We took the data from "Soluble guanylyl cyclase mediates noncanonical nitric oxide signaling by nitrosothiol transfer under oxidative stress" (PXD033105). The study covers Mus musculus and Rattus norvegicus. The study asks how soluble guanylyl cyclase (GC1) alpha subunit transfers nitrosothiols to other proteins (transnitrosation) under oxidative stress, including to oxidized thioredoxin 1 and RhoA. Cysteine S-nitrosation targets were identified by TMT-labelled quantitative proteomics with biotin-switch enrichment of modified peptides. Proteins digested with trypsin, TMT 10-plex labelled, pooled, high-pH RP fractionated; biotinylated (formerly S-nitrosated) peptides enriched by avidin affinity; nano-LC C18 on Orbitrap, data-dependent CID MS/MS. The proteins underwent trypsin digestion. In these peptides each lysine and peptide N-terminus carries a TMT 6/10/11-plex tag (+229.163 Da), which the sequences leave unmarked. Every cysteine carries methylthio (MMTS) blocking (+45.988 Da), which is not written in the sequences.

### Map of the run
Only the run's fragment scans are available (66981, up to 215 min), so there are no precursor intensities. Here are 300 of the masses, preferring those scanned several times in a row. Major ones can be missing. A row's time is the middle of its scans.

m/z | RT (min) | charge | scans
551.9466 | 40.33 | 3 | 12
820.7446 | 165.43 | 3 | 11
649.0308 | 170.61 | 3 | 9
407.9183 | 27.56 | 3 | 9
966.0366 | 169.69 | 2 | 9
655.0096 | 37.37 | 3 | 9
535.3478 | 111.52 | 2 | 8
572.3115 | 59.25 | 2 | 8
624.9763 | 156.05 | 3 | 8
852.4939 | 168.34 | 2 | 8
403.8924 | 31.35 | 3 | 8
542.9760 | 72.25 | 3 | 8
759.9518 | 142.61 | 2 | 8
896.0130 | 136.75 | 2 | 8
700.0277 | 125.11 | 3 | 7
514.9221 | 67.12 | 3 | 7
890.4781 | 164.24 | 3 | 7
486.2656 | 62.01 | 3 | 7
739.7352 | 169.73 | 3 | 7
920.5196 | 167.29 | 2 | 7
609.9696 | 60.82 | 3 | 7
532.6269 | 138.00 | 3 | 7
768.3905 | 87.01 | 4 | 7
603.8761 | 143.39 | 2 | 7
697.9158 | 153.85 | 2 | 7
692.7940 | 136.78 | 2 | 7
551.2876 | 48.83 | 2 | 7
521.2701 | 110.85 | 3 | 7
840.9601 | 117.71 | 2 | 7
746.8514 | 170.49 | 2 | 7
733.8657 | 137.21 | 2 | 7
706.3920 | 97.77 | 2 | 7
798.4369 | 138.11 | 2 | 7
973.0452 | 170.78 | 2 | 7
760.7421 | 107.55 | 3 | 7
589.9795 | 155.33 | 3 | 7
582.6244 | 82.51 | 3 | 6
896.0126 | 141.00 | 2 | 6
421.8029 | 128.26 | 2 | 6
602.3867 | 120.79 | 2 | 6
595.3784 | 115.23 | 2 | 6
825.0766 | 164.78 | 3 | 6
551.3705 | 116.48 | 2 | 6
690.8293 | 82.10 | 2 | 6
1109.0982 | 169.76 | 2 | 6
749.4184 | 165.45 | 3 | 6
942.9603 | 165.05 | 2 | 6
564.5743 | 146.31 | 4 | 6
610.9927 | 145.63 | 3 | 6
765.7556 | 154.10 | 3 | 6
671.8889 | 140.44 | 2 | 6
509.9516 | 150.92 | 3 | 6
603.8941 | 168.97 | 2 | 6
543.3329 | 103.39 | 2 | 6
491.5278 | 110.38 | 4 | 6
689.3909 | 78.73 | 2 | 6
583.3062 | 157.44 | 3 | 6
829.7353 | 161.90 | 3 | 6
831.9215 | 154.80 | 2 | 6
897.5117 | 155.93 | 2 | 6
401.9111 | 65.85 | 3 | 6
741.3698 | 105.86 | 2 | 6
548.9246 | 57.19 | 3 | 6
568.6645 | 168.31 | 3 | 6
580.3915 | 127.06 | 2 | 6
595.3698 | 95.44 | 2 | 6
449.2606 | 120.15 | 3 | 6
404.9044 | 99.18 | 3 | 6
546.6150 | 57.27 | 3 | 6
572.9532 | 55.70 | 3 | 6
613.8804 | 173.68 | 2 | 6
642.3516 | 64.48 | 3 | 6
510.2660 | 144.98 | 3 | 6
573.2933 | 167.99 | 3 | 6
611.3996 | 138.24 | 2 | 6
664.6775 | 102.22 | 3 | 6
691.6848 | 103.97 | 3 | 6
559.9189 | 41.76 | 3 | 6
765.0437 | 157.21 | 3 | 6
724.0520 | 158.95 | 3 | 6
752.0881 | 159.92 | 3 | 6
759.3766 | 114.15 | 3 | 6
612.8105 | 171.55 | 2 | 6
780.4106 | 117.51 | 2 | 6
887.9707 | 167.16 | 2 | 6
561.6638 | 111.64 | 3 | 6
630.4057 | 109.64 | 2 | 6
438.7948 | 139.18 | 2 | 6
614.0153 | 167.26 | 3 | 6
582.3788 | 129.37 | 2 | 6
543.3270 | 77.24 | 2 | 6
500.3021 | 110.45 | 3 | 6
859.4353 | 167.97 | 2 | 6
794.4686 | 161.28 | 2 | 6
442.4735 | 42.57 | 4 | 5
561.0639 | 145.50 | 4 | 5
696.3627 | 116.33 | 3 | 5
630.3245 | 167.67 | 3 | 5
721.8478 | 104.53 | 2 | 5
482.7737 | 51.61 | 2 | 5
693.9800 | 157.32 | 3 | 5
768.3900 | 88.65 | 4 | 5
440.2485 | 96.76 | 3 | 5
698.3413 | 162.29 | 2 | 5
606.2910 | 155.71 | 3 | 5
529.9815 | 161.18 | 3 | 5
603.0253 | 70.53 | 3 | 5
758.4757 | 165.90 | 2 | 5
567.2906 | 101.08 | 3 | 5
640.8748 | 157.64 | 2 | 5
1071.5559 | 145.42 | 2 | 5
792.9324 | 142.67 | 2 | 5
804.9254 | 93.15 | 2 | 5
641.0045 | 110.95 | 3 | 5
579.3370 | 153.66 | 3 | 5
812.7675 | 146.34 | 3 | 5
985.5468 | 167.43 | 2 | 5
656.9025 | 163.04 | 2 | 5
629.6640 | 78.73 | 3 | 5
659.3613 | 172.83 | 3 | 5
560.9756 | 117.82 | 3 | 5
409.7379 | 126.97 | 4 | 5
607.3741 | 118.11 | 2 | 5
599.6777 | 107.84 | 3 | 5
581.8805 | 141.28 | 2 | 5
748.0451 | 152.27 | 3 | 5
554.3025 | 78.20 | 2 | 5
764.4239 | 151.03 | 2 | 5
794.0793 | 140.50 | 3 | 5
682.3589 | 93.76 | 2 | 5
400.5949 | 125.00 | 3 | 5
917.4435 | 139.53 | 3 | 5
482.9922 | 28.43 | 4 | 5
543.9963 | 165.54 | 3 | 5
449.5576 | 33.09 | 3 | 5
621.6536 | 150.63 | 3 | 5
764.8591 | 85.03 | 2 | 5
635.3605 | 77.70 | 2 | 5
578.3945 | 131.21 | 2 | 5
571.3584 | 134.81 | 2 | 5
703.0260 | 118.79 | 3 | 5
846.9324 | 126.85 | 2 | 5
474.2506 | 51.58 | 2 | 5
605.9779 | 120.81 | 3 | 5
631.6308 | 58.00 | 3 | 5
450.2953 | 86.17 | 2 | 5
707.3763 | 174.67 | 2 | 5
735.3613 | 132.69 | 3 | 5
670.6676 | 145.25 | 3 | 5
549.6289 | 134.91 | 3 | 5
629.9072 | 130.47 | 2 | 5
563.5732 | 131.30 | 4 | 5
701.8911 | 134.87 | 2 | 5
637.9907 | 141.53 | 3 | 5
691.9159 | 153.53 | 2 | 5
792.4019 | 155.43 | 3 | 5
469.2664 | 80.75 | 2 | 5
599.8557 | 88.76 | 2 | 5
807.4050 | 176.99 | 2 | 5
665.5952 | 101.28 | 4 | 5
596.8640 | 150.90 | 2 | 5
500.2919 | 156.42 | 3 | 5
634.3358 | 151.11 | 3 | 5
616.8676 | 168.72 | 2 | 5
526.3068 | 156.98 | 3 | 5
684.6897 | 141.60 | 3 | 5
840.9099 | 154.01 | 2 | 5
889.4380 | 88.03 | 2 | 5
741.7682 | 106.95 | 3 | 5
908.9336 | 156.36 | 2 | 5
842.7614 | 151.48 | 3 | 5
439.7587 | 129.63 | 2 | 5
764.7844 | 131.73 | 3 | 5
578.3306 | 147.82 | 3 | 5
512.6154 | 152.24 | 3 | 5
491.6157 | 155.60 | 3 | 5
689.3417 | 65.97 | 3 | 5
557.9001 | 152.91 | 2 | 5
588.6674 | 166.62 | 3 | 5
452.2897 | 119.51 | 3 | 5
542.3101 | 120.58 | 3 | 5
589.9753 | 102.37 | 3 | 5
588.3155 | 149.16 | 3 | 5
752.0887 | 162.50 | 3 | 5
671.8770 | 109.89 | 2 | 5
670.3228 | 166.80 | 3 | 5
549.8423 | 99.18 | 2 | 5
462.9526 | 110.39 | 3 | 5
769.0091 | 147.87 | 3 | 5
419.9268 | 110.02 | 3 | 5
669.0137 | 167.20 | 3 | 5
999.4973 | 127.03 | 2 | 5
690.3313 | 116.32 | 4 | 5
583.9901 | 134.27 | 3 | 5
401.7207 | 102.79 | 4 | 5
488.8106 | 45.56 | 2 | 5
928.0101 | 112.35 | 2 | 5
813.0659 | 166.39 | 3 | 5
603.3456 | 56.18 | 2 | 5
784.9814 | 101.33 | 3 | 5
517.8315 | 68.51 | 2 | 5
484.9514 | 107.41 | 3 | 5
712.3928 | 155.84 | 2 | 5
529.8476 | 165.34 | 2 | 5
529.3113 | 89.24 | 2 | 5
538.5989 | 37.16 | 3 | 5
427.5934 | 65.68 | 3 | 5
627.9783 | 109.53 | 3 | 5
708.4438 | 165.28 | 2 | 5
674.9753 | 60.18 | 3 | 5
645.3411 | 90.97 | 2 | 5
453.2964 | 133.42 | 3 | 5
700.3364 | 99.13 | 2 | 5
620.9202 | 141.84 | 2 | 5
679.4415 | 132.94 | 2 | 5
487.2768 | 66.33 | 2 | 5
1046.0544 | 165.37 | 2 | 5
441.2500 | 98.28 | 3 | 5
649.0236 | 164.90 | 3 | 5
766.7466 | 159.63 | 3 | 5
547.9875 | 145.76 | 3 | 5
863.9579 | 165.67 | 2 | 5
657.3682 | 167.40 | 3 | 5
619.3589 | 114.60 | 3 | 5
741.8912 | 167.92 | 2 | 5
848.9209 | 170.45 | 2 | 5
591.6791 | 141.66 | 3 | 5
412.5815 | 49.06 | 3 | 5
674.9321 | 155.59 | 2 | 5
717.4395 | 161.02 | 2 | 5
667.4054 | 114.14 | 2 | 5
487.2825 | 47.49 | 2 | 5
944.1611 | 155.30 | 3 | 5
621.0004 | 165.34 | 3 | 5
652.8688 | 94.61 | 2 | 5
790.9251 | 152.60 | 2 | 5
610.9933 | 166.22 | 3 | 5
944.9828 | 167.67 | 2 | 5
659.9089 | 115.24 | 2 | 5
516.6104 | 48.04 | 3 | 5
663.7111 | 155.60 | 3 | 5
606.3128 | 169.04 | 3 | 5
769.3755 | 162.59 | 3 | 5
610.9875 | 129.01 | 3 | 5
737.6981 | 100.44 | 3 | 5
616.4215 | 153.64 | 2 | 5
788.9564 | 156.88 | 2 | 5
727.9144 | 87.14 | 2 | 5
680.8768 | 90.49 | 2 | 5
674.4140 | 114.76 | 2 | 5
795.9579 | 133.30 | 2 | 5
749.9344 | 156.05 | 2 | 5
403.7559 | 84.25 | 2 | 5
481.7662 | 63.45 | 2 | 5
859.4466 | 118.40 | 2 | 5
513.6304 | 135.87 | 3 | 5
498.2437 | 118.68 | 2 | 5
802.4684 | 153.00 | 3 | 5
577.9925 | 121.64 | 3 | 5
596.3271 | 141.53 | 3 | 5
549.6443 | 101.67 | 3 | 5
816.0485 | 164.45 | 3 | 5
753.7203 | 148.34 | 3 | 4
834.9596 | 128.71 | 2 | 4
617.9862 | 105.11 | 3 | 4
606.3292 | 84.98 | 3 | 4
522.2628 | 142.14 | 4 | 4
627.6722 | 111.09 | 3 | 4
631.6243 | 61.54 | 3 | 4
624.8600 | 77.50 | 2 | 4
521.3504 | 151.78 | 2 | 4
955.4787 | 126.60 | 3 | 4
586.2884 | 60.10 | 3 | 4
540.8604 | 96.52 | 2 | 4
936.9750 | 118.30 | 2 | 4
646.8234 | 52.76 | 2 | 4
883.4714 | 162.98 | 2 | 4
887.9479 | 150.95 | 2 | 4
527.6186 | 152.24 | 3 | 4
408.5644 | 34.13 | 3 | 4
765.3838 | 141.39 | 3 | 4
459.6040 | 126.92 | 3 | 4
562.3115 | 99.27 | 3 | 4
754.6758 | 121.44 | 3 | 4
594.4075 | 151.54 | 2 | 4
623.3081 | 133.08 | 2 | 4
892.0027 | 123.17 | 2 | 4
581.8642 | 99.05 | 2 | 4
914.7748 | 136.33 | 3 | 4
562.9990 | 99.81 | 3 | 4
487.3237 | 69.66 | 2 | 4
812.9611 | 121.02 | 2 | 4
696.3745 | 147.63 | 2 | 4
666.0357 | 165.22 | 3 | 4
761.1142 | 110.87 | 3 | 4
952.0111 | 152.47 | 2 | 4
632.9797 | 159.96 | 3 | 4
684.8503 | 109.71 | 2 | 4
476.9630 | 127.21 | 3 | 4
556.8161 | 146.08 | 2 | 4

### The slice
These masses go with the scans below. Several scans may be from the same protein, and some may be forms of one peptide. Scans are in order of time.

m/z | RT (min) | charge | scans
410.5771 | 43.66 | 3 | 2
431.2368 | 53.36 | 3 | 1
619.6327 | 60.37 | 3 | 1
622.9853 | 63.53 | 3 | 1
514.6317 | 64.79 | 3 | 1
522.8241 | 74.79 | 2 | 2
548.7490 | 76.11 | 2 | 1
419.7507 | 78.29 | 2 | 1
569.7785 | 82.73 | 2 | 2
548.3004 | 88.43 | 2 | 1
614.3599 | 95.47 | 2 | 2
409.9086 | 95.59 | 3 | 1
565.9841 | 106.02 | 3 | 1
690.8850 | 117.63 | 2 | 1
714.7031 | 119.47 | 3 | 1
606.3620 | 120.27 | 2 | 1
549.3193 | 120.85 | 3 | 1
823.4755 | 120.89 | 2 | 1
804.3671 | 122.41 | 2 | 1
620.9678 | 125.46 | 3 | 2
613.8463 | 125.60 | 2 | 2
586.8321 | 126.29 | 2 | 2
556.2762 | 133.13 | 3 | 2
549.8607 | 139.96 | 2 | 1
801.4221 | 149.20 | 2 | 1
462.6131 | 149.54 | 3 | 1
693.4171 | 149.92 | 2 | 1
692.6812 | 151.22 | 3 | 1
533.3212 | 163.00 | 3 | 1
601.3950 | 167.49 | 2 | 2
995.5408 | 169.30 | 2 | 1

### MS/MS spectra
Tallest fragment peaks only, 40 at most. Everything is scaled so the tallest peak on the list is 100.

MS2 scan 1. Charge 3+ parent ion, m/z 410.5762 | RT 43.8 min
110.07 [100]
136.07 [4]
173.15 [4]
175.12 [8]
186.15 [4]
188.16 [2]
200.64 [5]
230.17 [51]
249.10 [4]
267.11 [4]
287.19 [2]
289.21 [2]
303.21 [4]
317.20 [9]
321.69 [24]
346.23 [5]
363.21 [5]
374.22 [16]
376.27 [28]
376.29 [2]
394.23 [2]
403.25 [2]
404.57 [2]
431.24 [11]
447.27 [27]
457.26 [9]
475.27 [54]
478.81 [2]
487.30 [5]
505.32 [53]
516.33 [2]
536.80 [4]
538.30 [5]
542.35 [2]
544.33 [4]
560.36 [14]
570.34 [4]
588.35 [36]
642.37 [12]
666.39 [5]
Proposed sequence: SGTIHEK, near certain, 98%
From: Protein PRRC1 (Prrc1, Q3T1I4, Rattus norvegicus)
Annotated peaks: 110.07 -> immonium H | 230.17 -> whole tag | 249.10 -> internal HE-H2O | 267.11 -> internal HE | 289.21 -> a_1 | 317.20 -> b_1 | 321.69 -> y_3 2+ | 346.23 -> a_2 | 363.21 -> b_5 2+ | 374.22 -> b_2 | 376.27 -> y_1 | 404.57 -> parent-H2O 3+ | 447.27 -> a_3 | 457.26 -> b_3-H2O | 475.27 -> b_3 | 487.30 -> y_2-H2O | 505.32 -> y_2 | 560.36 -> a_4 | 570.34 -> b_4-H2O | 588.35 -> b_4 | 642.37 -> y_3

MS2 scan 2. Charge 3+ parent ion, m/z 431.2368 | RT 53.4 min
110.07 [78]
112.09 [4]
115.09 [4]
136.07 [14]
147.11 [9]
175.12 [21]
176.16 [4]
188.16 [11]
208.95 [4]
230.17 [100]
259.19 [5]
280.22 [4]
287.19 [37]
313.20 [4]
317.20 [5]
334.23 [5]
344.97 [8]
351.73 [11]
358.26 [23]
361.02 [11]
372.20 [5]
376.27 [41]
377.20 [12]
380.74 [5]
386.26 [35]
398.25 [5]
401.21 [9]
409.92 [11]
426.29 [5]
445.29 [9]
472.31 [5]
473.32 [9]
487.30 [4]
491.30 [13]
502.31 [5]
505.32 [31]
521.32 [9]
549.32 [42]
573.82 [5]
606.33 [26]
Proposed sequence: GVYHDDK, near certain, 99%
From: Glucoside xylosyltransferase 1 (Gxylt1, Q6GX83, Rattus norvegicus) (or a close relative)
Annotated peaks: 110.07 -> immonium H | 136.07 -> immonium Y | 230.17 -> whole tag | 259.19 -> a_1 | 287.19 -> b_1 | 358.26 -> a_2 | 372.20 -> y_4 2+ | 376.27 -> y_1 | 386.26 -> b_2 | 401.21 -> b_5 2+ | 491.30 -> y_2 | 521.32 -> a_3 | 549.32 -> b_3 | 606.33 -> y_3

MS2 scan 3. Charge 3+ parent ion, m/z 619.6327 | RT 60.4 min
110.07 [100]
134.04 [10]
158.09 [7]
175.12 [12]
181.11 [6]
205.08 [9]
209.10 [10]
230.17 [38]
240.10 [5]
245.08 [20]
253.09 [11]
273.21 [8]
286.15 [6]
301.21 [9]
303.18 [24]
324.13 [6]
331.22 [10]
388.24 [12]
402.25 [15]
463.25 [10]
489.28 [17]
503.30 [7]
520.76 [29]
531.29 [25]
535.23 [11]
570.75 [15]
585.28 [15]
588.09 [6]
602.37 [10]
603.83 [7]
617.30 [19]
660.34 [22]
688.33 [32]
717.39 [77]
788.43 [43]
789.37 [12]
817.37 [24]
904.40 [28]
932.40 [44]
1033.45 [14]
Proposed sequence: ASTLDAHDEAGGAEQR, near certain, 99%
From: Serine/threonine-protein phosphatase 4 regulatory subunit 1 (Ppp4r1, Q8VI02, Rattus norvegicus)
Annotated peaks: 110.07 -> immonium H | 158.09 -> y_1-NH3 | 175.12 -> y_1 | 181.11 -> internal AH-CO | 209.10 -> internal AH | 230.17 -> whole tag | 245.08 -> internal DE | 253.09 -> internal HD | 273.21 -> a_1 | 286.15 -> y_2-NH3 | 301.21 -> b_1 | 303.18 -> y_2 | 324.13 -> internal DAH | 388.24 -> b_2 | 463.25 -> b_7 2+ | 489.28 -> b_3 | 520.76 -> b_8 2+ | 535.23 -> y_10 2+ | 570.75 -> y_11 2+ | 585.28 -> b_9 2+ | 602.37 -> b_4 | 617.30 -> y_6 | 688.33 -> y_7 | 717.39 -> b_5 | 788.43 -> b_6 | 817.37 -> y_8 | 932.40 -> y_9

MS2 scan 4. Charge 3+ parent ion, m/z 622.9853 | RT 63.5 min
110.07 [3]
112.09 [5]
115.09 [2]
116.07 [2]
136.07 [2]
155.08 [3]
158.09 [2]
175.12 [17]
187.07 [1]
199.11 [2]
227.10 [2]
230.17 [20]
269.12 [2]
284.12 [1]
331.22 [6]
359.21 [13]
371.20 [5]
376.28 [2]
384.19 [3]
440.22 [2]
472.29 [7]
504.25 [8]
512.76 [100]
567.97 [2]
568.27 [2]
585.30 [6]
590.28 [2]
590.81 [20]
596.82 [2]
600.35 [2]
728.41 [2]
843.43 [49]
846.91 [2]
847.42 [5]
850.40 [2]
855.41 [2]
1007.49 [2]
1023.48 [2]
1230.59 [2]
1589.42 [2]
Proposed sequence: ELQQDPGERPSPER, near certain, 99%
From: Serine/threonine-protein phosphatase 4 regulatory subunit 1 (Ppp4r1, Q8VI02, Rattus norvegicus)
Annotated peaks: 112.09 -> immonium R-NH3 | 155.08 -> internal PG | 158.09 -> y_1-NH3 | 175.12 -> y_1 | 187.07 -> internal GE | 199.11 -> internal PE-CO | 227.10 -> internal PE | 230.17 -> whole tag | 284.12 -> internal PGE | 331.22 -> a_1 | 359.21 -> b_1 | 371.20 -> y_6 2+ | 384.19 -> y_3-NH3 | 440.22 -> internal PGER | 472.29 -> b_2 | 504.25 -> y_9-NH3 2+ | 512.76 -> y_9 2+ | 568.27 -> y_5-NH3 | 585.30 -> y_5 | 600.35 -> b_3 | 728.41 -> b_4 | 843.43 -> b_5 | 846.91 -> b_13 2+ | 1007.49 -> y_9-NH3

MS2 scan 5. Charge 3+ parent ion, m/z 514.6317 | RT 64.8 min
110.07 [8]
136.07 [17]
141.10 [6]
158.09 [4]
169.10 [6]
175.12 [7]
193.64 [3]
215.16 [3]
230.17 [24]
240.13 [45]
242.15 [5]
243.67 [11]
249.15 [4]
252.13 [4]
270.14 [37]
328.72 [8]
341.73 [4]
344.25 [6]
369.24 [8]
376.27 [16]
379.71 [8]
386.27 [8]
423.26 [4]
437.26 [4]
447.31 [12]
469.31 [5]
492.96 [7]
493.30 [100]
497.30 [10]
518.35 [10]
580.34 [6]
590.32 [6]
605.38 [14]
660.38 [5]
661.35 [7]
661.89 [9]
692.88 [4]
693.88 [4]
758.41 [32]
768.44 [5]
Proposed sequence: RQM[Oxidation]IYSAAK, near certain, 99%
From: Protein PRRC1 (Prrc1, Q3T1I4, Rattus norvegicus)
Annotated peaks: 136.07 -> immonium Y | 193.64 -> b_1 2+ | 230.17 -> whole tag | 249.15 -> b_2-NH3 2+ | 376.27 -> y_1 | 386.27 -> b_1 | 447.31 -> y_2 | 493.30 -> parent-CH4SO 3+ | 497.30 -> b_2-NH3 | 518.35 -> y_3 | 605.38 -> y_4 | 661.35 -> b_3 | 768.44 -> y_5

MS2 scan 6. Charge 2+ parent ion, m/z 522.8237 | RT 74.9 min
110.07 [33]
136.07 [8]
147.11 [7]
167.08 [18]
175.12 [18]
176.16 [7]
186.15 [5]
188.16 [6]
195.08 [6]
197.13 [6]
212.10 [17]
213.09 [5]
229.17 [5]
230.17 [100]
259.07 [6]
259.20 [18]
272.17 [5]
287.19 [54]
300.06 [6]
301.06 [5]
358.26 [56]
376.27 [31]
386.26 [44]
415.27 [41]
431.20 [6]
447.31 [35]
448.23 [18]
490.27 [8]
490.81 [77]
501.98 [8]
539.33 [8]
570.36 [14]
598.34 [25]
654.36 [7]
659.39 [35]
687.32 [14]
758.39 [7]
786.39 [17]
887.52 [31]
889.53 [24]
Proposed sequence: none found

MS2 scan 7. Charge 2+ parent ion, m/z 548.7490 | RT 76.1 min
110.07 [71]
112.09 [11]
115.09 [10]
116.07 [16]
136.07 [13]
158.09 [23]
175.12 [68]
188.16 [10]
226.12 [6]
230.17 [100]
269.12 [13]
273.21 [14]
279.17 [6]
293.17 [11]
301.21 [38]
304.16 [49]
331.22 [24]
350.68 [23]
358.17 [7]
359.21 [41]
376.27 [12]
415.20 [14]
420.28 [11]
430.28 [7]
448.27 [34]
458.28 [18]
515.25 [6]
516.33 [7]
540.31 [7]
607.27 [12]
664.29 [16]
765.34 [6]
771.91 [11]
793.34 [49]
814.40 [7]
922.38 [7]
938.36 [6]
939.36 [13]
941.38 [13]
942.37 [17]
Proposed sequence: EVCGEER, near certain, 99%
From: Serine/threonine-protein phosphatase 4 regulatory subunit 1 (Ppp4r1, Q8VI02, Rattus norvegicus)
Annotated peaks: 112.09 -> immonium R-NH3 | 158.09 -> y_1-NH3 | 175.12 -> y_1 | 230.17 -> whole tag | 304.16 -> y_2 | 331.22 -> a_1 | 359.21 -> b_1 | 430.28 -> a_2 | 458.28 -> b_2 | 607.27 -> b_3 | 664.29 -> b_4 | 765.34 -> a_5 | 793.34 -> b_5 | 922.38 -> b_6

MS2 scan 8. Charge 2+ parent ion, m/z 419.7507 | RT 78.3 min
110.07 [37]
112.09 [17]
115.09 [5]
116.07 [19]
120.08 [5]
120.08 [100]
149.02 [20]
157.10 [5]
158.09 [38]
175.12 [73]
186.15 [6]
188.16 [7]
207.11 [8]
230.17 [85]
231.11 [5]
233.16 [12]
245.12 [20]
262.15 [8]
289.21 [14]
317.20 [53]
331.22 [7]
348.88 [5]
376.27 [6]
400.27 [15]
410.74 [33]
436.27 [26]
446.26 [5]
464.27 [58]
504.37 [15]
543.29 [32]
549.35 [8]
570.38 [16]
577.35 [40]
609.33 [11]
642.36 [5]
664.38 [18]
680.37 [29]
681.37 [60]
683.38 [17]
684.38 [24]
Proposed sequence: unassigned

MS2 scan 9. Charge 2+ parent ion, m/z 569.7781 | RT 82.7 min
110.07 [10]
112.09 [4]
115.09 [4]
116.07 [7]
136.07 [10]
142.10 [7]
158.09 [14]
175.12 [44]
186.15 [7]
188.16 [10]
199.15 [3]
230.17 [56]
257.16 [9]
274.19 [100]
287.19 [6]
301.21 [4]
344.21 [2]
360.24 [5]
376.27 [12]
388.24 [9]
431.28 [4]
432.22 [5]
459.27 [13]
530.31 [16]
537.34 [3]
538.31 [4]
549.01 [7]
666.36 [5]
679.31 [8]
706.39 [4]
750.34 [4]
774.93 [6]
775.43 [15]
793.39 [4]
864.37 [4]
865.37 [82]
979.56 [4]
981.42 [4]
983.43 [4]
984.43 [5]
Proposed sequence: GTAACADVR, near certain, 99%
From: Vacuolar protein sorting-associated protein 52 homolog (Vps52, O55166, Rattus norvegicus)
Annotated peaks: 112.09 -> immonium R-NH3 | 158.09 -> y_1-NH3 | 175.12 -> y_1 | 230.17 -> whole tag | 257.16 -> y_2-NH3 | 274.19 -> y_2 | 287.19 -> b_1 | 360.24 -> a_2 | 388.24 -> b_2 | 431.28 -> a_3 | 459.27 -> b_3 | 530.31 -> b_4 | 679.31 -> b_5 | 750.34 -> b_6 | 865.37 -> b_7

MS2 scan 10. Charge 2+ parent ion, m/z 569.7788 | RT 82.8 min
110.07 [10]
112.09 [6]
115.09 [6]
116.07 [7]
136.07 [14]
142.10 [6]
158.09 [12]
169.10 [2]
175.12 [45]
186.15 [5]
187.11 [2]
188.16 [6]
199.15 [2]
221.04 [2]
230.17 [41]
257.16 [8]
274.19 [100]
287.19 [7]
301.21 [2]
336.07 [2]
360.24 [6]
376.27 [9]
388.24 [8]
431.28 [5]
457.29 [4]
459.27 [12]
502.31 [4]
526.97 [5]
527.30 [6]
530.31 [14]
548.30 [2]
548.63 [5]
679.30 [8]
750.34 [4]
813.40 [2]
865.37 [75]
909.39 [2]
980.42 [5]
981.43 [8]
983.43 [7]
Same precursor as scan 9 and at about the same time. Recurring here: scan 9's b_2, b_3, b_4, b_5, b_6, b_7, y_1 and y_2.
Proposed sequence: GTAACADVR, near certain, 99%
From: Vacuolar protein sorting-associated protein 52 homolog (Vps52, O55166, Rattus norvegicus)
Annotated peaks: 112.09 -> immonium R-NH3 | 158.09 -> y_1-NH3 | 175.12 -> y_1 | 221.04 -> internal AC | 230.17 -> whole tag | 257.16 -> y_2-NH3 | 274.19 -> y_2 | 287.19 -> b_1 | 336.07 -> internal CAD | 360.24 -> a_2 | 388.24 -> b_2 | 431.28 -> a_3 | 459.27 -> b_3 | 502.31 -> a_4 | 530.31 -> b_4 | 679.30 -> b_5 | 750.34 -> b_6 | 865.37 -> b_7

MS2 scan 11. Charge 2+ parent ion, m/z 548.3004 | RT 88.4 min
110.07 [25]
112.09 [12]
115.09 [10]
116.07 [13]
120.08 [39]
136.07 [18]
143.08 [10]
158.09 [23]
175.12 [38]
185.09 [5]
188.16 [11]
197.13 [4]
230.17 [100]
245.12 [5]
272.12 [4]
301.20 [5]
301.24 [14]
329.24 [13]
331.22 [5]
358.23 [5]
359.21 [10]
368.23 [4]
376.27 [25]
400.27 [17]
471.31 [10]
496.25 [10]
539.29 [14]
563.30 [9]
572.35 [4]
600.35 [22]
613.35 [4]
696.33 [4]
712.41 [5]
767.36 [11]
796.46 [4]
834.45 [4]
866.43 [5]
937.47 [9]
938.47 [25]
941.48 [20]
Proposed sequence: VAAEFSSR, near certain, 99%
From: Vacuolar protein sorting-associated protein 52 homolog (Vps52, O55166, Rattus norvegicus)
Annotated peaks: 112.09 -> immonium R-NH3 | 120.08 -> immonium F | 158.09 -> y_1-NH3 | 175.12 -> y_1 | 230.17 -> whole tag | 245.12 -> y_2-NH3 | 272.12 -> internal AAE | 301.24 -> a_1 | 329.24 -> b_1 | 400.27 -> b_2 | 471.31 -> b_3 | 496.25 -> y_4 | 539.29 -> parent-H2O 2+ | 572.35 -> a_4 | 600.35 -> b_4 | 696.33 -> y_6 | 767.36 -> y_7 | 834.45 -> b_6

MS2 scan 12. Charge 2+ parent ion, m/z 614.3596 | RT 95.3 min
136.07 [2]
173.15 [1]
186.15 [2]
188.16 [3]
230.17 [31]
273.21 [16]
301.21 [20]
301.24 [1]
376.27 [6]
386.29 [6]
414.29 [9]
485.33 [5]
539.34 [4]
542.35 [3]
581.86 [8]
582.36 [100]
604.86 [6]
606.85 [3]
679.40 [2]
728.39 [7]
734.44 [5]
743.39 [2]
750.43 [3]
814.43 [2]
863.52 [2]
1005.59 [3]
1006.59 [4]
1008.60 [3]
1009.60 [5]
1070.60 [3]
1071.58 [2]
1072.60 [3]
Proposed sequence: ALAGM[Oxidation]YK, very likely, 90% or ALAM[Oxidation]GYK, long shot, 5%
From: Protein PRRC1 (Prrc1, Q3T1I4, Rattus norvegicus)
Annotated peaks (first sequence): 136.07 -> immonium Y | 230.17 -> whole tag | 273.21 -> a_1 | 301.21 -> b_1 | 376.27 -> y_1 | 386.29 -> a_2 | 414.29 -> b_2 | 485.33 -> b_3 | 539.34 -> y_2 | 542.35 -> b_4 | 582.36 -> parent-CH4SO 2+ | 679.40 -> y_4-CH4SO | 743.39 -> y_4 | 750.43 -> y_5-CH4SO | 814.43 -> y_5 | 863.52 -> y_6-CH4SO

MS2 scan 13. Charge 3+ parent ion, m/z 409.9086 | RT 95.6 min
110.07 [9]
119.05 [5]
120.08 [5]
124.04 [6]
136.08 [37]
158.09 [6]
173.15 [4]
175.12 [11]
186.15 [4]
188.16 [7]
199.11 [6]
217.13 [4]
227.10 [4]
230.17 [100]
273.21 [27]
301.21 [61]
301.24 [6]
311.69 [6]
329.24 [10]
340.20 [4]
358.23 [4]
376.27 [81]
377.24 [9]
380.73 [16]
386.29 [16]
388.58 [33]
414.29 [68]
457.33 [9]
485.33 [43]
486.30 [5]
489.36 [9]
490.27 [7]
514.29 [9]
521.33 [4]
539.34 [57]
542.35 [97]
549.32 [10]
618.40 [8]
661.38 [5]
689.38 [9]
The same neutral mass as scan 12, at another charge and at about the same time. Recurring here: scan 12's b_1, b_2, b_3, b_4, y_1 and y_2.
Proposed sequence: ALAGM[Oxidation]YK, near certain, 98%
From: Protein PRRC1 (Prrc1, Q3T1I4, Rattus norvegicus)
Annotated peaks: 136.08 -> immonium Y | 230.17 -> whole tag | 273.21 -> a_1 | 301.21 -> b_1 | 376.27 -> y_1 | 386.29 -> a_2 | 388.58 -> parent-CH4SO 3+ | 414.29 -> b_2 | 457.33 -> a_3 | 485.33 -> b_3 | 521.33 -> y_2-H2O | 539.34 -> y_2 | 542.35 -> b_4 | 661.38 -> a_5 | 689.38 -> b_5

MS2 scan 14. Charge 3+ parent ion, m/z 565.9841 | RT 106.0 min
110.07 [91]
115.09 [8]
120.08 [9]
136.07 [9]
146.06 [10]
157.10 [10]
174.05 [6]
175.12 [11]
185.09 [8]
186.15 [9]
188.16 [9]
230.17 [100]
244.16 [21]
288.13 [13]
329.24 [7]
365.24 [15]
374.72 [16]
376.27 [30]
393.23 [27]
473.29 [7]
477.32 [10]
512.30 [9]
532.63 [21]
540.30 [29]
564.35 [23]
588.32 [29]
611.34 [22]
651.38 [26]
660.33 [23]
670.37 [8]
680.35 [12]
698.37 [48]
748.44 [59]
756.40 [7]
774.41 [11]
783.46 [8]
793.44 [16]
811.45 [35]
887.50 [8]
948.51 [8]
Proposed sequence: YFASIHPSSTK, near certain, 99%
From: Serine/threonine-protein phosphatase 4 regulatory subunit 1 (Ppp4r1, Q8VI02, Rattus norvegicus)
Annotated peaks: 110.07 -> immonium H | 120.08 -> immonium F | 136.07 -> immonium Y | 157.10 -> internal PS-CO | 185.09 -> internal PS | 230.17 -> whole tag | 365.24 -> a_1 | 374.72 -> y_5 2+ | 376.27 -> y_1 | 393.23 -> b_1 | 477.32 -> y_2 | 512.30 -> a_2 | 540.30 -> b_2 | 564.35 -> y_3 | 611.34 -> b_3 | 651.38 -> y_4 | 670.37 -> a_4 | 680.35 -> b_4-H2O | 698.37 -> b_4 | 748.44 -> y_5 | 783.46 -> a_5 | 793.44 -> b_5-H2O | 811.45 -> b_5 | 948.51 -> b_6

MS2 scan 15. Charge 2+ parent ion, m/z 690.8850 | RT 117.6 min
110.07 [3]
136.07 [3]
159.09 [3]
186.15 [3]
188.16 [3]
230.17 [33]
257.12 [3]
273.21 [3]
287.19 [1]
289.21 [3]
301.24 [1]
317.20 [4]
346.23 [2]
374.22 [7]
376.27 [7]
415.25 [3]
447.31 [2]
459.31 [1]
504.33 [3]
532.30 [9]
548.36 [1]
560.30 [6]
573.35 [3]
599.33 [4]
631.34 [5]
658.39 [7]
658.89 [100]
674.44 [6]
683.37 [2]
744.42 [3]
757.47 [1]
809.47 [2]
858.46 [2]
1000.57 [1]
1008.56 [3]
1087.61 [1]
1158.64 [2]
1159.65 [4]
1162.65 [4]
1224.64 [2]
Proposed sequence: SGWALNM[Oxidation]K, near certain, 99%
From: Tyrosine-protein kinase CSK (Csk, P32577, Rattus norvegicus)
Annotated peaks: 159.09 -> immonium W | 230.17 -> whole tag | 289.21 -> a_1 | 317.20 -> b_1 | 346.23 -> a_2 | 374.22 -> b_2 | 376.27 -> y_1 | 459.31 -> y_2-CH4SO | 532.30 -> a_3 | 560.30 -> b_3 | 573.35 -> y_3-CH4SO | 631.34 -> b_4 | 658.89 -> parent-CH4SO 2+ | 744.42 -> b_5 | 757.47 -> y_5-CH4SO | 858.46 -> b_6 | 1000.57 -> y_7-CH4SO

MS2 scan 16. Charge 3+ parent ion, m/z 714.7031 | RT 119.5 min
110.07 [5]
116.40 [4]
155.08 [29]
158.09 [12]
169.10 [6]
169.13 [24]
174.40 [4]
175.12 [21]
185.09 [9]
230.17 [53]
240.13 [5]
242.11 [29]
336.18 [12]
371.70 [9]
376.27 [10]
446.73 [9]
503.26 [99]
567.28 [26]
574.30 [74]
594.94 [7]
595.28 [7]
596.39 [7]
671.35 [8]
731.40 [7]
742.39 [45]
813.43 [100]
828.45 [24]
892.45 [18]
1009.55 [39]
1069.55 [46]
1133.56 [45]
Proposed sequence: TGDAPAAPVPGSPSITM[Oxidation]ATR, very likely, 90%
From: Serine/threonine-protein phosphatase 4 regulatory subunit 1 (Ppp4r1, Q8VI02, Rattus norvegicus)
Annotated peaks: 155.08 -> internal PG | 158.09 -> y_1-NH3 | 169.10 -> internal AP | 175.12 -> y_1 | 185.09 -> internal SP | 230.17 -> whole tag | 240.13 -> internal APA | 242.11 -> internal PGS | 446.73 -> y_8 2+ | 503.26 -> b_3 | 567.28 -> y_11 2+ | 574.30 -> b_4 | 595.28 -> y_5 | 671.35 -> b_5 | 731.40 -> y_7-CH4SO | 742.39 -> b_6 | 813.43 -> b_7 | 828.45 -> y_8-CH4SO | 892.45 -> y_8 | 1009.55 -> b_9 | 1069.55 -> y_11-CH4SO | 1133.56 -> y_11

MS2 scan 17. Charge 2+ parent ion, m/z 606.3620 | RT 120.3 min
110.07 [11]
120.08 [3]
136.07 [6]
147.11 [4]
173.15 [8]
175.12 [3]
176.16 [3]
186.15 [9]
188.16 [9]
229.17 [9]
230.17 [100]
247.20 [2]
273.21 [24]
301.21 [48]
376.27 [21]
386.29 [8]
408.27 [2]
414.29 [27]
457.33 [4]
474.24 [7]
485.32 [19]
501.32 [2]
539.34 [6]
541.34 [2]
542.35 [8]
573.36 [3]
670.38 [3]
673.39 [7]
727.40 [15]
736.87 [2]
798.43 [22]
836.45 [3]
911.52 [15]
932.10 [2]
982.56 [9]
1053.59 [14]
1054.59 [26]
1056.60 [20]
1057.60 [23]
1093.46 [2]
Relative to scan 13, this peptide measures about 15.99 Da lighter. The peaks in common include that scan's b_1, b_2, b_3, b_4, y_1 and y_2. Shifted by that mass: scan 13's b_5 to 673.39.
Proposed sequence: ALAGMYK, near certain, 99%
From: Protein PRRC1 (Prrc1, Q3T1I4, Rattus norvegicus)
Annotated peaks: 136.07 -> immonium Y | 230.17 -> whole tag | 273.21 -> a_1 | 301.21 -> b_1 | 376.27 -> y_1 | 386.29 -> a_2 | 414.29 -> b_2 | 457.33 -> a_3 | 485.32 -> b_3 | 539.34 -> y_2 | 542.35 -> b_4 | 670.38 -> y_3 | 673.39 -> b_5 | 727.40 -> y_4 | 798.43 -> y_5 | 836.45 -> b_6 | 911.52 -> y_6

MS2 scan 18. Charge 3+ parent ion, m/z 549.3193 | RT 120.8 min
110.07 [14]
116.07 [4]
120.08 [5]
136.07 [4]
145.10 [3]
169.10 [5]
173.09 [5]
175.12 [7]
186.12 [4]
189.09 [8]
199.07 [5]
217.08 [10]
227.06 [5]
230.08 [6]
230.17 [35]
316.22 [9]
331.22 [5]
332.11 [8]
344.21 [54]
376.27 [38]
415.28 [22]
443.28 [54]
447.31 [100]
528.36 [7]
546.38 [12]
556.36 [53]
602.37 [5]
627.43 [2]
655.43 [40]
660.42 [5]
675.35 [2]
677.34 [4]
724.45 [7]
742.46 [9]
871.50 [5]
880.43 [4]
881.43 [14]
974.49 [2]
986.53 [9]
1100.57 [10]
Proposed sequence: NVLVSEDNVAK, near certain, 99%
From: Tyrosine-protein kinase CSK (Csk, P32577, Rattus norvegicus)
Annotated peaks: 189.09 -> internal SE-CO | 199.07 -> internal SE-H2O | 217.08 -> internal SE | 230.08 -> internal DN | 230.17 -> whole tag | 316.22 -> a_1 | 332.11 -> internal SED | 344.21 -> b_1 | 376.27 -> y_1 | 415.28 -> a_2 | 443.28 -> b_2 | 447.31 -> y_2 | 528.36 -> a_3 | 546.38 -> y_3 | 556.36 -> b_3 | 627.43 -> a_4 | 655.43 -> b_4 | 660.42 -> y_4 | 724.45 -> b_5-H2O | 742.46 -> b_5 | 871.50 -> b_6 | 974.49 -> y_7-NH3 | 986.53 -> b_7 | 1100.57 -> b_8

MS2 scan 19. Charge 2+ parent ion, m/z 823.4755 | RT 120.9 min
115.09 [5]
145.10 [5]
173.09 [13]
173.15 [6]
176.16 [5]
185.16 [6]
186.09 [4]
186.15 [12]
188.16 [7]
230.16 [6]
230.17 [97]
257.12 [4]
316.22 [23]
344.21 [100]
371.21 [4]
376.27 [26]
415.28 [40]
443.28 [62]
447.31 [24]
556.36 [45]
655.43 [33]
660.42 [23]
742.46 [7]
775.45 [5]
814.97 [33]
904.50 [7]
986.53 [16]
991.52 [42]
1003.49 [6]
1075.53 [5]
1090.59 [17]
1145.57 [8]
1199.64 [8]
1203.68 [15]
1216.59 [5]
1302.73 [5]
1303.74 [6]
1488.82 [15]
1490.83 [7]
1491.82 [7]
The same neutral mass as scan 18, in a different charge state and at about the same time. Shared peaks include that scan's b_2, b_3, b_4, b_5, b_7, y_1, y_2 and y_4.
Proposed sequence: NVLVSEDNVAK, near certain, 99%
From: Tyrosine-protein kinase CSK (Csk, P32577, Rattus norvegicus)
Annotated peaks: 230.17 -> whole tag | 316.22 -> a_1 | 344.21 -> b_1 | 376.27 -> y_1 | 415.28 -> a_2 | 443.28 -> b_2 | 447.31 -> y_2 | 556.36 -> b_3 | 655.43 -> b_4 | 660.42 -> y_4 | 742.46 -> b_5 | 775.45 -> y_5 | 814.97 -> parent-NH3 2+ | 904.50 -> y_6 | 986.53 -> b_7 | 991.52 -> y_7 | 1090.59 -> y_8 | 1199.64 -> b_9 | 1302.73 -> y_10 | 1303.74 -> y_10 isotope

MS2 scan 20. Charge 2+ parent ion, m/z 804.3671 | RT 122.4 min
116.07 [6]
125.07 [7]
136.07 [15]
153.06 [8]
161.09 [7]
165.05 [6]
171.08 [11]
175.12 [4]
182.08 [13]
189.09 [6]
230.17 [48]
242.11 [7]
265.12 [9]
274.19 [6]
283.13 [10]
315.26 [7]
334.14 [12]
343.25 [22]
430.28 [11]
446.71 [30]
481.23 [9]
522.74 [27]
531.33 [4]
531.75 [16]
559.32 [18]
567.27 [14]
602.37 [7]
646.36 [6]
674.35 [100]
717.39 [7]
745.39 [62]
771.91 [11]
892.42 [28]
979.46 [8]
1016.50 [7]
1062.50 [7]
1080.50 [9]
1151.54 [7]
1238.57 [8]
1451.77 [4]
Proposed sequence: LSEDAM[Oxidation]STASSTY, near certain, 99%
From: Serine/threonine-protein phosphatase 4 regulatory subunit 1 (Ppp4r1, Q8VI02, Rattus norvegicus)
Annotated peaks: 136.07 -> immonium Y | 161.09 -> internal ST-CO | 171.08 -> internal ST-H2O | 182.08 -> y_1 | 189.09 -> internal ST | 230.17 -> whole tag | 265.12 -> y_2-H2O | 283.13 -> y_2 | 315.26 -> a_1 | 343.25 -> b_1 | 430.28 -> b_2 | 531.33 -> a_3 | 559.32 -> b_3 | 646.36 -> a_4 | 674.35 -> b_4 | 717.39 -> a_5 | 745.39 -> b_5 | 892.42 -> b_6 | 979.46 -> b_7 | 1016.50 -> b_8-CH4SO | 1062.50 -> b_8-H2O | 1080.50 -> b_8 | 1151.54 -> b_9 | 1238.57 -> b_10

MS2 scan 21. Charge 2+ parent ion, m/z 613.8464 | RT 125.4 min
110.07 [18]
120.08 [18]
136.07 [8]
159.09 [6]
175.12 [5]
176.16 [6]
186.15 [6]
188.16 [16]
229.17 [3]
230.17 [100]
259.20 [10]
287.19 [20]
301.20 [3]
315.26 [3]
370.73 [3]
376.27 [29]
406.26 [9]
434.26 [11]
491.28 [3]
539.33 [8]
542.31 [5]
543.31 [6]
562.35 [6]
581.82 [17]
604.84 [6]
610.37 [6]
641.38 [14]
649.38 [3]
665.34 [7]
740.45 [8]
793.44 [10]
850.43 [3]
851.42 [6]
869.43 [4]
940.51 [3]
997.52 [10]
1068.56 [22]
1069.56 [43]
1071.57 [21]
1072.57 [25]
Proposed sequence: GFGSSWK, near certain, 99%
From: Vacuolar protein sorting-associated protein 52 homolog (Vps52, O55166, Rattus norvegicus)
Annotated peaks: 120.08 -> immonium F | 159.09 -> immonium W | 230.17 -> whole tag | 259.20 -> a_1 | 287.19 -> b_1 | 376.27 -> y_1 | 406.26 -> a_2 | 434.26 -> b_2 | 491.28 -> b_3 | 562.35 -> y_2 | 604.84 -> parent-H2O 2+ | 649.38 -> y_3 | 665.34 -> b_5 | 793.44 -> y_5 | 851.42 -> b_6 | 940.51 -> y_6

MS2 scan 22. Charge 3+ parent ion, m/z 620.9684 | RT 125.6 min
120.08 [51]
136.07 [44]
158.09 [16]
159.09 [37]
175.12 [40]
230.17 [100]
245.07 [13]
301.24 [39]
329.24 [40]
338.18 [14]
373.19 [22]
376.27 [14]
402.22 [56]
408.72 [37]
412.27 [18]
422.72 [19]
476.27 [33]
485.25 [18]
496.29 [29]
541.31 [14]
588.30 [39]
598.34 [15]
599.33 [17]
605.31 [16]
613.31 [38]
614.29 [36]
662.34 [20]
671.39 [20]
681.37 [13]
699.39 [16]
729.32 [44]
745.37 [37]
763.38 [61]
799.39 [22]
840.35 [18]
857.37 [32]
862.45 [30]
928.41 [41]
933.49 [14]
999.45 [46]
Proposed sequence: VM[Oxidation]EGTVAAQDEFYR, near certain, 99%
From: Tyrosine-protein kinase CSK (Csk, P32577, Rattus norvegicus)
Annotated peaks: 120.08 -> immonium F | 136.07 -> immonium Y | 158.09 -> y_1-NH3 | 175.12 -> y_1 | 230.17 -> whole tag | 245.07 -> internal DE | 301.24 -> a_1 | 329.24 -> b_1 | 338.18 -> y_2 | 412.27 -> b_2-CH4SO | 476.27 -> b_2 | 485.25 -> y_3 | 541.31 -> b_3-CH4SO | 598.34 -> b_4-CH4SO | 605.31 -> b_3 | 614.29 -> y_4 | 662.34 -> b_4 | 699.39 -> b_5-CH4SO | 729.32 -> y_5 | 745.37 -> b_5-H2O | 763.38 -> b_5 | 840.35 -> y_6-NH3 | 857.37 -> y_6 | 862.45 -> b_6 | 928.41 -> y_7 | 933.49 -> b_7 | 999.45 -> y_8

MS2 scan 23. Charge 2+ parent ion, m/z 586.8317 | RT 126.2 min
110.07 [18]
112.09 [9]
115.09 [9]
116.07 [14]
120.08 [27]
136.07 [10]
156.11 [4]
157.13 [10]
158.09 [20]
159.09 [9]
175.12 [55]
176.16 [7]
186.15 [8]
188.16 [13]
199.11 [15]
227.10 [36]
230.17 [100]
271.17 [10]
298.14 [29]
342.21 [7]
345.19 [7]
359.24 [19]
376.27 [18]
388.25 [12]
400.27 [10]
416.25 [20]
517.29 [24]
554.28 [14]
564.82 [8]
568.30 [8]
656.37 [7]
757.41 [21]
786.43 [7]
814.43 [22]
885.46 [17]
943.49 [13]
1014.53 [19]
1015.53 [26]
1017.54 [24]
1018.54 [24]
Proposed sequence: WTAPEALR, near certain, 98%
From: Tyrosine-protein kinase CSK (Csk, P32577, Rattus norvegicus) (or a close relative)
Annotated peaks: 112.09 -> immonium R-NH3 | 158.09 -> y_1-NH3 | 159.09 -> immonium W | 175.12 -> y_1 | 230.17 -> whole tag | 271.17 -> y_2-NH3 | 298.14 -> internal APE | 342.21 -> y_3-NH3 | 359.24 -> y_3 | 388.25 -> a_1 | 416.25 -> b_1 | 517.29 -> b_2 | 568.30 -> y_5-NH3 | 656.37 -> y_6 | 757.41 -> y_7 | 786.43 -> a_5 | 814.43 -> b_5 | 885.46 -> b_6

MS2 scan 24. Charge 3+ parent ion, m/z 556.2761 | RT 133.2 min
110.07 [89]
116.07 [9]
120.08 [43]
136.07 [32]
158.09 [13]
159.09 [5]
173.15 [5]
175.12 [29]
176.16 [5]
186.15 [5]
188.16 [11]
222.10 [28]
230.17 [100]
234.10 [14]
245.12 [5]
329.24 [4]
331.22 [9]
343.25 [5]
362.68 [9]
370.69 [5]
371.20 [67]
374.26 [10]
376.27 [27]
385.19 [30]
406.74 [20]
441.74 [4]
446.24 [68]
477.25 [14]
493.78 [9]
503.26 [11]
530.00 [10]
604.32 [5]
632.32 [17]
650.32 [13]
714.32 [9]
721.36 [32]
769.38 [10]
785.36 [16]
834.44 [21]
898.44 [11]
Proposed sequence: TDWHLAFTGM[Oxidation]SR, near certain, 99%
From: Protein PRRC1 (Prrc1, Q3T1I4, Rattus norvegicus)
Annotated peaks: 110.07 -> immonium H | 120.08 -> immonium F | 158.09 -> y_1-NH3 | 159.09 -> immonium W | 175.12 -> y_1 | 230.17 -> whole tag | 245.12 -> y_2-NH3 | 331.22 -> b_1 | 385.19 -> b_4 2+ | 441.74 -> b_5 2+ | 446.24 -> b_2 | 477.25 -> b_6 2+ | 503.26 -> y_5-CH4SO | 604.32 -> a_3 | 632.32 -> b_3 | 650.32 -> y_6-CH4SO | 714.32 -> y_6 | 721.36 -> y_7-CH4SO | 769.38 -> b_4 | 785.36 -> y_7 | 834.44 -> y_8-CH4SO | 898.44 -> y_8

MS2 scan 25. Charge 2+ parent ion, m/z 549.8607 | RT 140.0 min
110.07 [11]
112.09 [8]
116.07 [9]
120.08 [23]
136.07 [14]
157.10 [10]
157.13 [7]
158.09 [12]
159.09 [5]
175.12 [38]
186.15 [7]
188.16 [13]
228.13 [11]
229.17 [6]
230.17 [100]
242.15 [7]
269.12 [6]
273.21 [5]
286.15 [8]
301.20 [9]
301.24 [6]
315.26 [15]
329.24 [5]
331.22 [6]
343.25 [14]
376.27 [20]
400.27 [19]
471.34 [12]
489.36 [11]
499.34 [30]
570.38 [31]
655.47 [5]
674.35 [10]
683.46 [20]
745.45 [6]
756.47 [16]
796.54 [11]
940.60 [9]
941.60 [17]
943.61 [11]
Proposed sequence: IGVAILQR, near certain, 99%
From: U3 small nucleolar RNA-associated protein 25 homolog (Utp25, Q5M9G7, Rattus norvegicus)
Annotated peaks: 112.09 -> immonium R-NH3 | 158.09 -> y_1-NH3 | 175.12 -> y_1 | 228.13 -> internal GVA | 230.17 -> whole tag | 286.15 -> y_2-NH3 | 315.26 -> a_1 | 343.25 -> b_1 | 400.27 -> b_2 | 471.34 -> a_3 | 499.34 -> b_3 | 570.38 -> b_4 | 655.47 -> a_5 | 683.46 -> b_5 | 756.47 -> y_7 | 796.54 -> b_6

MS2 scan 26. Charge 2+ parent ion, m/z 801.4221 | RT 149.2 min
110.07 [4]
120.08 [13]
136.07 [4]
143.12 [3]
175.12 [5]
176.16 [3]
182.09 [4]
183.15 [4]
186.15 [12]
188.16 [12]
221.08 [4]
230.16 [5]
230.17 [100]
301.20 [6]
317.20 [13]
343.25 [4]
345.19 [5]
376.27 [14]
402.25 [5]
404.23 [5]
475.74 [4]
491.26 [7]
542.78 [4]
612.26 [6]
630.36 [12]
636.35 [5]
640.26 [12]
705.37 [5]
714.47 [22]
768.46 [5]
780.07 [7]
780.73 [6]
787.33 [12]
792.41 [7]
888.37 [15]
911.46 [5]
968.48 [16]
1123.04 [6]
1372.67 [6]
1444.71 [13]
Proposed sequence: SSSCFTPLQK, near certain, 99%
From: U3 small nucleolar RNA-associated protein 25 homolog (Utp25, Q5M9G7, Rattus norvegicus)
Annotated peaks: 120.08 -> immonium F | 230.17 -> whole tag | 317.20 -> b_1 | 376.27 -> y_1 | 404.23 -> b_2 | 491.26 -> b_3 | 612.26 -> a_4 | 640.26 -> b_4 | 714.47 -> y_4 | 787.33 -> b_5 | 792.41 -> parent-H2O 2+ | 888.37 -> b_6

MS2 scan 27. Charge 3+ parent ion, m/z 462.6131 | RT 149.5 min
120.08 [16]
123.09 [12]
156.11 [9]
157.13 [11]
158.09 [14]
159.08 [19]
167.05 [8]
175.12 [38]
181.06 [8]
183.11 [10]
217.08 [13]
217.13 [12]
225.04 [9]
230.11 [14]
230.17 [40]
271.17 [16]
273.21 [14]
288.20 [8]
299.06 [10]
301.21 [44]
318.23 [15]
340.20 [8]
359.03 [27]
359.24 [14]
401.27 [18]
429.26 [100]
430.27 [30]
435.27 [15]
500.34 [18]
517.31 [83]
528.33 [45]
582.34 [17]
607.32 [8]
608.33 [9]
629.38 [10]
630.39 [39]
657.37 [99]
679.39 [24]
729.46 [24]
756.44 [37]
Proposed sequence: AQVEVLSAALR, near certain, 99%
From: Serine/threonine-protein phosphatase 4 regulatory subunit 1 (Ppp4r1, Q8VI02, Rattus norvegicus)
Annotated peaks: 158.09 -> y_1-NH3 | 159.08 -> internal SA | 175.12 -> y_1 | 230.11 -> internal SAA | 230.17 -> whole tag | 271.17 -> y_2-NH3 | 273.21 -> a_1 | 288.20 -> y_2 | 301.21 -> b_1 | 359.24 -> y_3 | 401.27 -> a_2 | 429.26 -> b_2 | 430.27 -> y_4 | 500.34 -> a_3 | 517.31 -> y_5 | 528.33 -> b_3 | 629.38 -> a_4 | 630.39 -> y_6 | 657.37 -> b_4 | 729.46 -> y_7 | 756.44 -> b_5

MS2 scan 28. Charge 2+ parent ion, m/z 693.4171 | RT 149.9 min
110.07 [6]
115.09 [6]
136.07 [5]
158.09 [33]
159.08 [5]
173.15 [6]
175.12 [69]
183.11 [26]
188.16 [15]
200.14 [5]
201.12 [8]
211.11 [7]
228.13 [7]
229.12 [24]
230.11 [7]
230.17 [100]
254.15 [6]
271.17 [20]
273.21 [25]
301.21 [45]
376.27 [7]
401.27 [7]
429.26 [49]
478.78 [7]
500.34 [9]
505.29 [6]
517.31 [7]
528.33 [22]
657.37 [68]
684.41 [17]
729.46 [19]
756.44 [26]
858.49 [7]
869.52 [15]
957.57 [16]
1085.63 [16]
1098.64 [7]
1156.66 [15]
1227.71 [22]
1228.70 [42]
The same neutral mass as scan 27, in a different charge state and at about the same time. The peaks in common include that scan's b_1, b_2, b_3, b_4, b_5, y_1, y_5 and y_7.
Proposed sequence: AQVEVLSAALR, near certain, 99%
From: Serine/threonine-protein phosphatase 4 regulatory subunit 1 (Ppp4r1, Q8VI02, Rattus norvegicus)
Annotated peaks: 158.09 -> y_1-NH3 | 159.08 -> internal SA | 175.12 -> y_1 | 183.11 -> internal LS-H2O | 200.14 -> internal QV-CO | 201.12 -> internal LS | 211.11 -> internal VE-H2O | 228.13 -> internal QV | 229.12 -> internal VE | 230.11 -> internal SAA | 230.17 -> whole tag | 271.17 -> y_2-NH3 | 273.21 -> a_1 | 301.21 -> b_1 | 401.27 -> a_2 | 429.26 -> b_2 | 500.34 -> a_3 | 517.31 -> y_5 | 528.33 -> b_3 | 657.37 -> b_4 | 684.41 -> parent-H2O 2+ | 729.46 -> y_7 | 756.44 -> b_5 | 858.49 -> y_8 | 869.52 -> b_6 | 957.57 -> y_9 | 1085.63 -> y_10 | 1098.64 -> b_9

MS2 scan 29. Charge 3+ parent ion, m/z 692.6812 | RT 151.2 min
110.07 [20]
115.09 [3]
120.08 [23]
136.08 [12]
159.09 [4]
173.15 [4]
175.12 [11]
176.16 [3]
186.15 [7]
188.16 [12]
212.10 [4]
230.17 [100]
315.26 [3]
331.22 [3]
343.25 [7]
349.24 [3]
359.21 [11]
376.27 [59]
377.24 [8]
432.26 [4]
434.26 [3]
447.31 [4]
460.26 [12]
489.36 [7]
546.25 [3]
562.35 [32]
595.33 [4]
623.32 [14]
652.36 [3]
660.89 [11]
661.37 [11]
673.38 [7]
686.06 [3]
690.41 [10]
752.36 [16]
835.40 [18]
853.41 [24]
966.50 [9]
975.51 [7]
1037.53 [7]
Proposed sequence: ETYETLASDM[Oxidation]QWK, near certain, 99%
From: Serine/threonine-protein phosphatase 4 regulatory subunit 1 (Ppp4r1, Q8VI02, Rattus norvegicus)
Annotated peaks: 136.08 -> immonium Y | 159.09 -> immonium W | 230.17 -> whole tag | 331.22 -> a_1 | 359.21 -> b_1 | 376.27 -> y_1 | 432.26 -> a_2 | 460.26 -> b_2 | 562.35 -> y_2 | 595.33 -> a_3 | 623.32 -> b_3 | 673.38 -> y_3-NH3 | 690.41 -> y_3 | 752.36 -> b_4 | 835.40 -> b_5-H2O | 853.41 -> b_5 | 966.50 -> b_6 | 975.51 -> y_6-CH4SO | 1037.53 -> b_7

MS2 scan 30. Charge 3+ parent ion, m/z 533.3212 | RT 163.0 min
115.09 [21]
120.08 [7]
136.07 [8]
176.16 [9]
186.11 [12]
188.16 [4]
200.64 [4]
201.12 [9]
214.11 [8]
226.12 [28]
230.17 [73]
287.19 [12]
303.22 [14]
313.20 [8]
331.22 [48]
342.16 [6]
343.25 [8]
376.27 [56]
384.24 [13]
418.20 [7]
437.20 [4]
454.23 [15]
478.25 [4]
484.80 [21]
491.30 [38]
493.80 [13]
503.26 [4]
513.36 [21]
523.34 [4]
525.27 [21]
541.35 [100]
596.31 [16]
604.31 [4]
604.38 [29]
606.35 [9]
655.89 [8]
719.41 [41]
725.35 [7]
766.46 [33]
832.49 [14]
Proposed sequence: TPLPQIDLDK, near certain, 99%
From: Serine/threonine-protein phosphatase 4 regulatory subunit 1 (Ppp4r1, Q8VI02, Rattus norvegicus)
Annotated peaks: 226.12 -> internal PQ | 230.17 -> whole tag | 303.22 -> a_1 | 331.22 -> b_1 | 376.27 -> y_1 | 454.23 -> internal PQID | 491.30 -> y_2 | 513.36 -> a_3 | 523.34 -> b_3-H2O | 541.35 -> b_3 | 604.38 -> y_3 | 719.41 -> y_4 | 766.46 -> b_5 | 832.49 -> y_5

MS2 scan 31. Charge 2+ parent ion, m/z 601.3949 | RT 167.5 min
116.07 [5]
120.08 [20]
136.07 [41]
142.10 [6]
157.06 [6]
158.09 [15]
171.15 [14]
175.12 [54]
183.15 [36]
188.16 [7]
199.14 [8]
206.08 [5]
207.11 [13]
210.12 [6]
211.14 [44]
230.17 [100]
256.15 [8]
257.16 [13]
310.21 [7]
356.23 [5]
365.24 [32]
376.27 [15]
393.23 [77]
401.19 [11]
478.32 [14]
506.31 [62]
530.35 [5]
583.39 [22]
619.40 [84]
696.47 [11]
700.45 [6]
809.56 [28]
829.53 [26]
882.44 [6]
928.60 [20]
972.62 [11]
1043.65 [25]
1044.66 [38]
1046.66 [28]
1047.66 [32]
Proposed sequence: YLLPIVVR, near certain, 99%
From: Serine/threonine-protein phosphatase 4 regulatory subunit 1 (Ppp4r1, Q8VI02, Rattus norvegicus)
Annotated peaks: 136.07 -> immonium Y | 158.09 -> y_1-NH3 | 171.15 -> internal VV-CO | 175.12 -> y_1 | 183.15 -> internal LP-CO | 199.14 -> internal VV | 211.14 -> internal LP | 230.17 -> whole tag | 257.16 -> y_2-NH3 | 310.21 -> internal PIV | 356.23 -> y_3-NH3 | 365.24 -> a_1 | 393.23 -> b_1 | 478.32 -> a_2 | 506.31 -> b_2 | 583.39 -> y_5 | 619.40 -> b_3 | 696.47 -> y_6 | 809.56 -> y_7 | 829.53 -> b_5 | 928.60 -> b_6

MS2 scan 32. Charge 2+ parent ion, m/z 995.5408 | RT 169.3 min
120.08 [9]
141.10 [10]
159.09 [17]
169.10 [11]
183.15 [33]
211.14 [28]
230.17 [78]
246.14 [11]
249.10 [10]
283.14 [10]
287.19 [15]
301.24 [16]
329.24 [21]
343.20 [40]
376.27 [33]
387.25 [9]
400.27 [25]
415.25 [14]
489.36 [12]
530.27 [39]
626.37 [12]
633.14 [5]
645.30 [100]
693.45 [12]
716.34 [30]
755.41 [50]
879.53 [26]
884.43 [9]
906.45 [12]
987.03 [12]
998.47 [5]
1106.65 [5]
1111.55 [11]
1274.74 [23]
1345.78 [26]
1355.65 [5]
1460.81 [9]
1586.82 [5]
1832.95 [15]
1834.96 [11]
Proposed sequence: GQDDAPAGGIWGFIK, near certain, 99%
From: Protein PRRC1 (Prrc1, Q3T1I4, Rattus norvegicus)
Annotated peaks: 120.08 -> immonium F | 141.10 -> internal AP-CO | 159.09 -> immonium W | 169.10 -> internal AP | 230.17 -> whole tag | 283.14 -> internal PAGG | 287.19 -> b_1 | 376.27 -> y_1 | 387.25 -> a_2 | 415.25 -> b_2 | 489.36 -> y_2 | 530.27 -> b_3 | 645.30 -> b_4 | 693.45 -> y_4 | 716.34 -> b_5 | 879.53 -> y_5 | 884.43 -> b_7 | 987.03 -> parent-NH3 2+ | 998.47 -> b_9 | 1106.65 -> y_8 | 1111.55 -> b_10 | 1274.74 -> y_10 | 1345.78 -> y_11 | 1460.81 -> y_12

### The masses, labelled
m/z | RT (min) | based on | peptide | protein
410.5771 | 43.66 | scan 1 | SGTIHEK | Prrc1
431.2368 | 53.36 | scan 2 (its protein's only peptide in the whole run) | GVYHDDK | Gxylt1 (or a close relative) (rests on one peptide)
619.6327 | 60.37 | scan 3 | ASTLDAHDEAGGAEQR | Ppp4r1
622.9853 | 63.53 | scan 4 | ELQQDPGERPSPER | Ppp4r1
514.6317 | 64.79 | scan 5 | RQM[Oxidation]IYSAAK | Prrc1
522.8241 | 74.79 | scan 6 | unassigned | -
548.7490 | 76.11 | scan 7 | EVCGEER | Ppp4r1
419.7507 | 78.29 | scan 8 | unassigned | -
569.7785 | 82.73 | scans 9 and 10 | GTAACADVR | Vps52
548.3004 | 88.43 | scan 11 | VAAEFSSR | Vps52
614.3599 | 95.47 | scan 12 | ALAGM[Oxidation]YK | Prrc1
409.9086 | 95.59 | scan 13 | ALAGM[Oxidation]YK | Prrc1
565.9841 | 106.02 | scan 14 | YFASIHPSSTK | Ppp4r1
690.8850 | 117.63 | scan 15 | SGWALNM[Oxidation]K | Csk
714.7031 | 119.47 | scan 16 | TGDAPAAPVPGSPSITM[Oxidation]ATR | Ppp4r1
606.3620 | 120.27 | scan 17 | ALAGMYK | Prrc1
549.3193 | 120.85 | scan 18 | NVLVSEDNVAK | Csk
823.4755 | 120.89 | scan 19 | NVLVSEDNVAK | Csk
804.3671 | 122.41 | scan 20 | LSEDAM[Oxidation]STASSTY | Ppp4r1
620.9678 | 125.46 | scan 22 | VM[Oxidation]EGTVAAQDEFYR | Csk
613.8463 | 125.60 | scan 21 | GFGSSWK | Vps52
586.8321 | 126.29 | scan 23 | WTAPEALR | Csk (or a close relative)
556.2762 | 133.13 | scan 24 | TDWHLAFTGM[Oxidation]SR | Prrc1
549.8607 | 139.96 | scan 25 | IGVAILQR | Utp25
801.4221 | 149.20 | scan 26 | SSSCFTPLQK | Utp25
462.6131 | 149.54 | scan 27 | AQVEVLSAALR | Ppp4r1
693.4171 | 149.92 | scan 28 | AQVEVLSAALR | Ppp4r1
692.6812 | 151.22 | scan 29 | ETYETLASDM[Oxidation]QWK | Ppp4r1
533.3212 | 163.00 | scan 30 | TPLPQIDLDK | Ppp4r1
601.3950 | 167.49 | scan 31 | YLLPIVVR | Ppp4r1
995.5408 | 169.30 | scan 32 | GQDDAPAGGIWGFIK | Prrc1

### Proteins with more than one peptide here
- Scans 1, 5, 12, 13, 17, 24 and 32: 5 peptides of Protein PRRC1 (Prrc1, Q3T1I4, Rattus norvegicus). These scans cover residues 202-216, 317-323 and 408-435 of its 443 residues.
- Scans 3, 4, 7, 14, 16, 20, 27, 28, 29, 30 and 31: 10 peptides of Serine/threonine-protein phosphatase 4 regulatory subunit 1 (Ppp4r1, Q8VI02, Rattus norvegicus). These scans cover residues 76-82, 131-138, 458-501, 522-548, 667-679 and 928-951 of its 951 residues.
- Scans 9, 10, 11 and 21: 3 peptides of Vacuolar protein sorting-associated protein 52 homolog (Vps52, O55166, Rattus norvegicus). These scans cover residues 216-224, 550-557 and 644-650 of its 723 residues.
- Scans 15, 18, 19, 22 and 23: 4 peptides of Tyrosine-protein kinase CSK (Csk, P32577, Rattus norvegicus). These scans cover residues 172-193, 319-329 and 352-359 of its 450 residues. 1 of the peptides could also come from a close relative.
- Scans 25 and 26: 2 peptides of U3 small nucleolar RNA-associated protein 25 homolog (Utp25, Q5M9G7, Rattus norvegicus). These scans cover residues 278-287 and 434-441 of its 763 residues.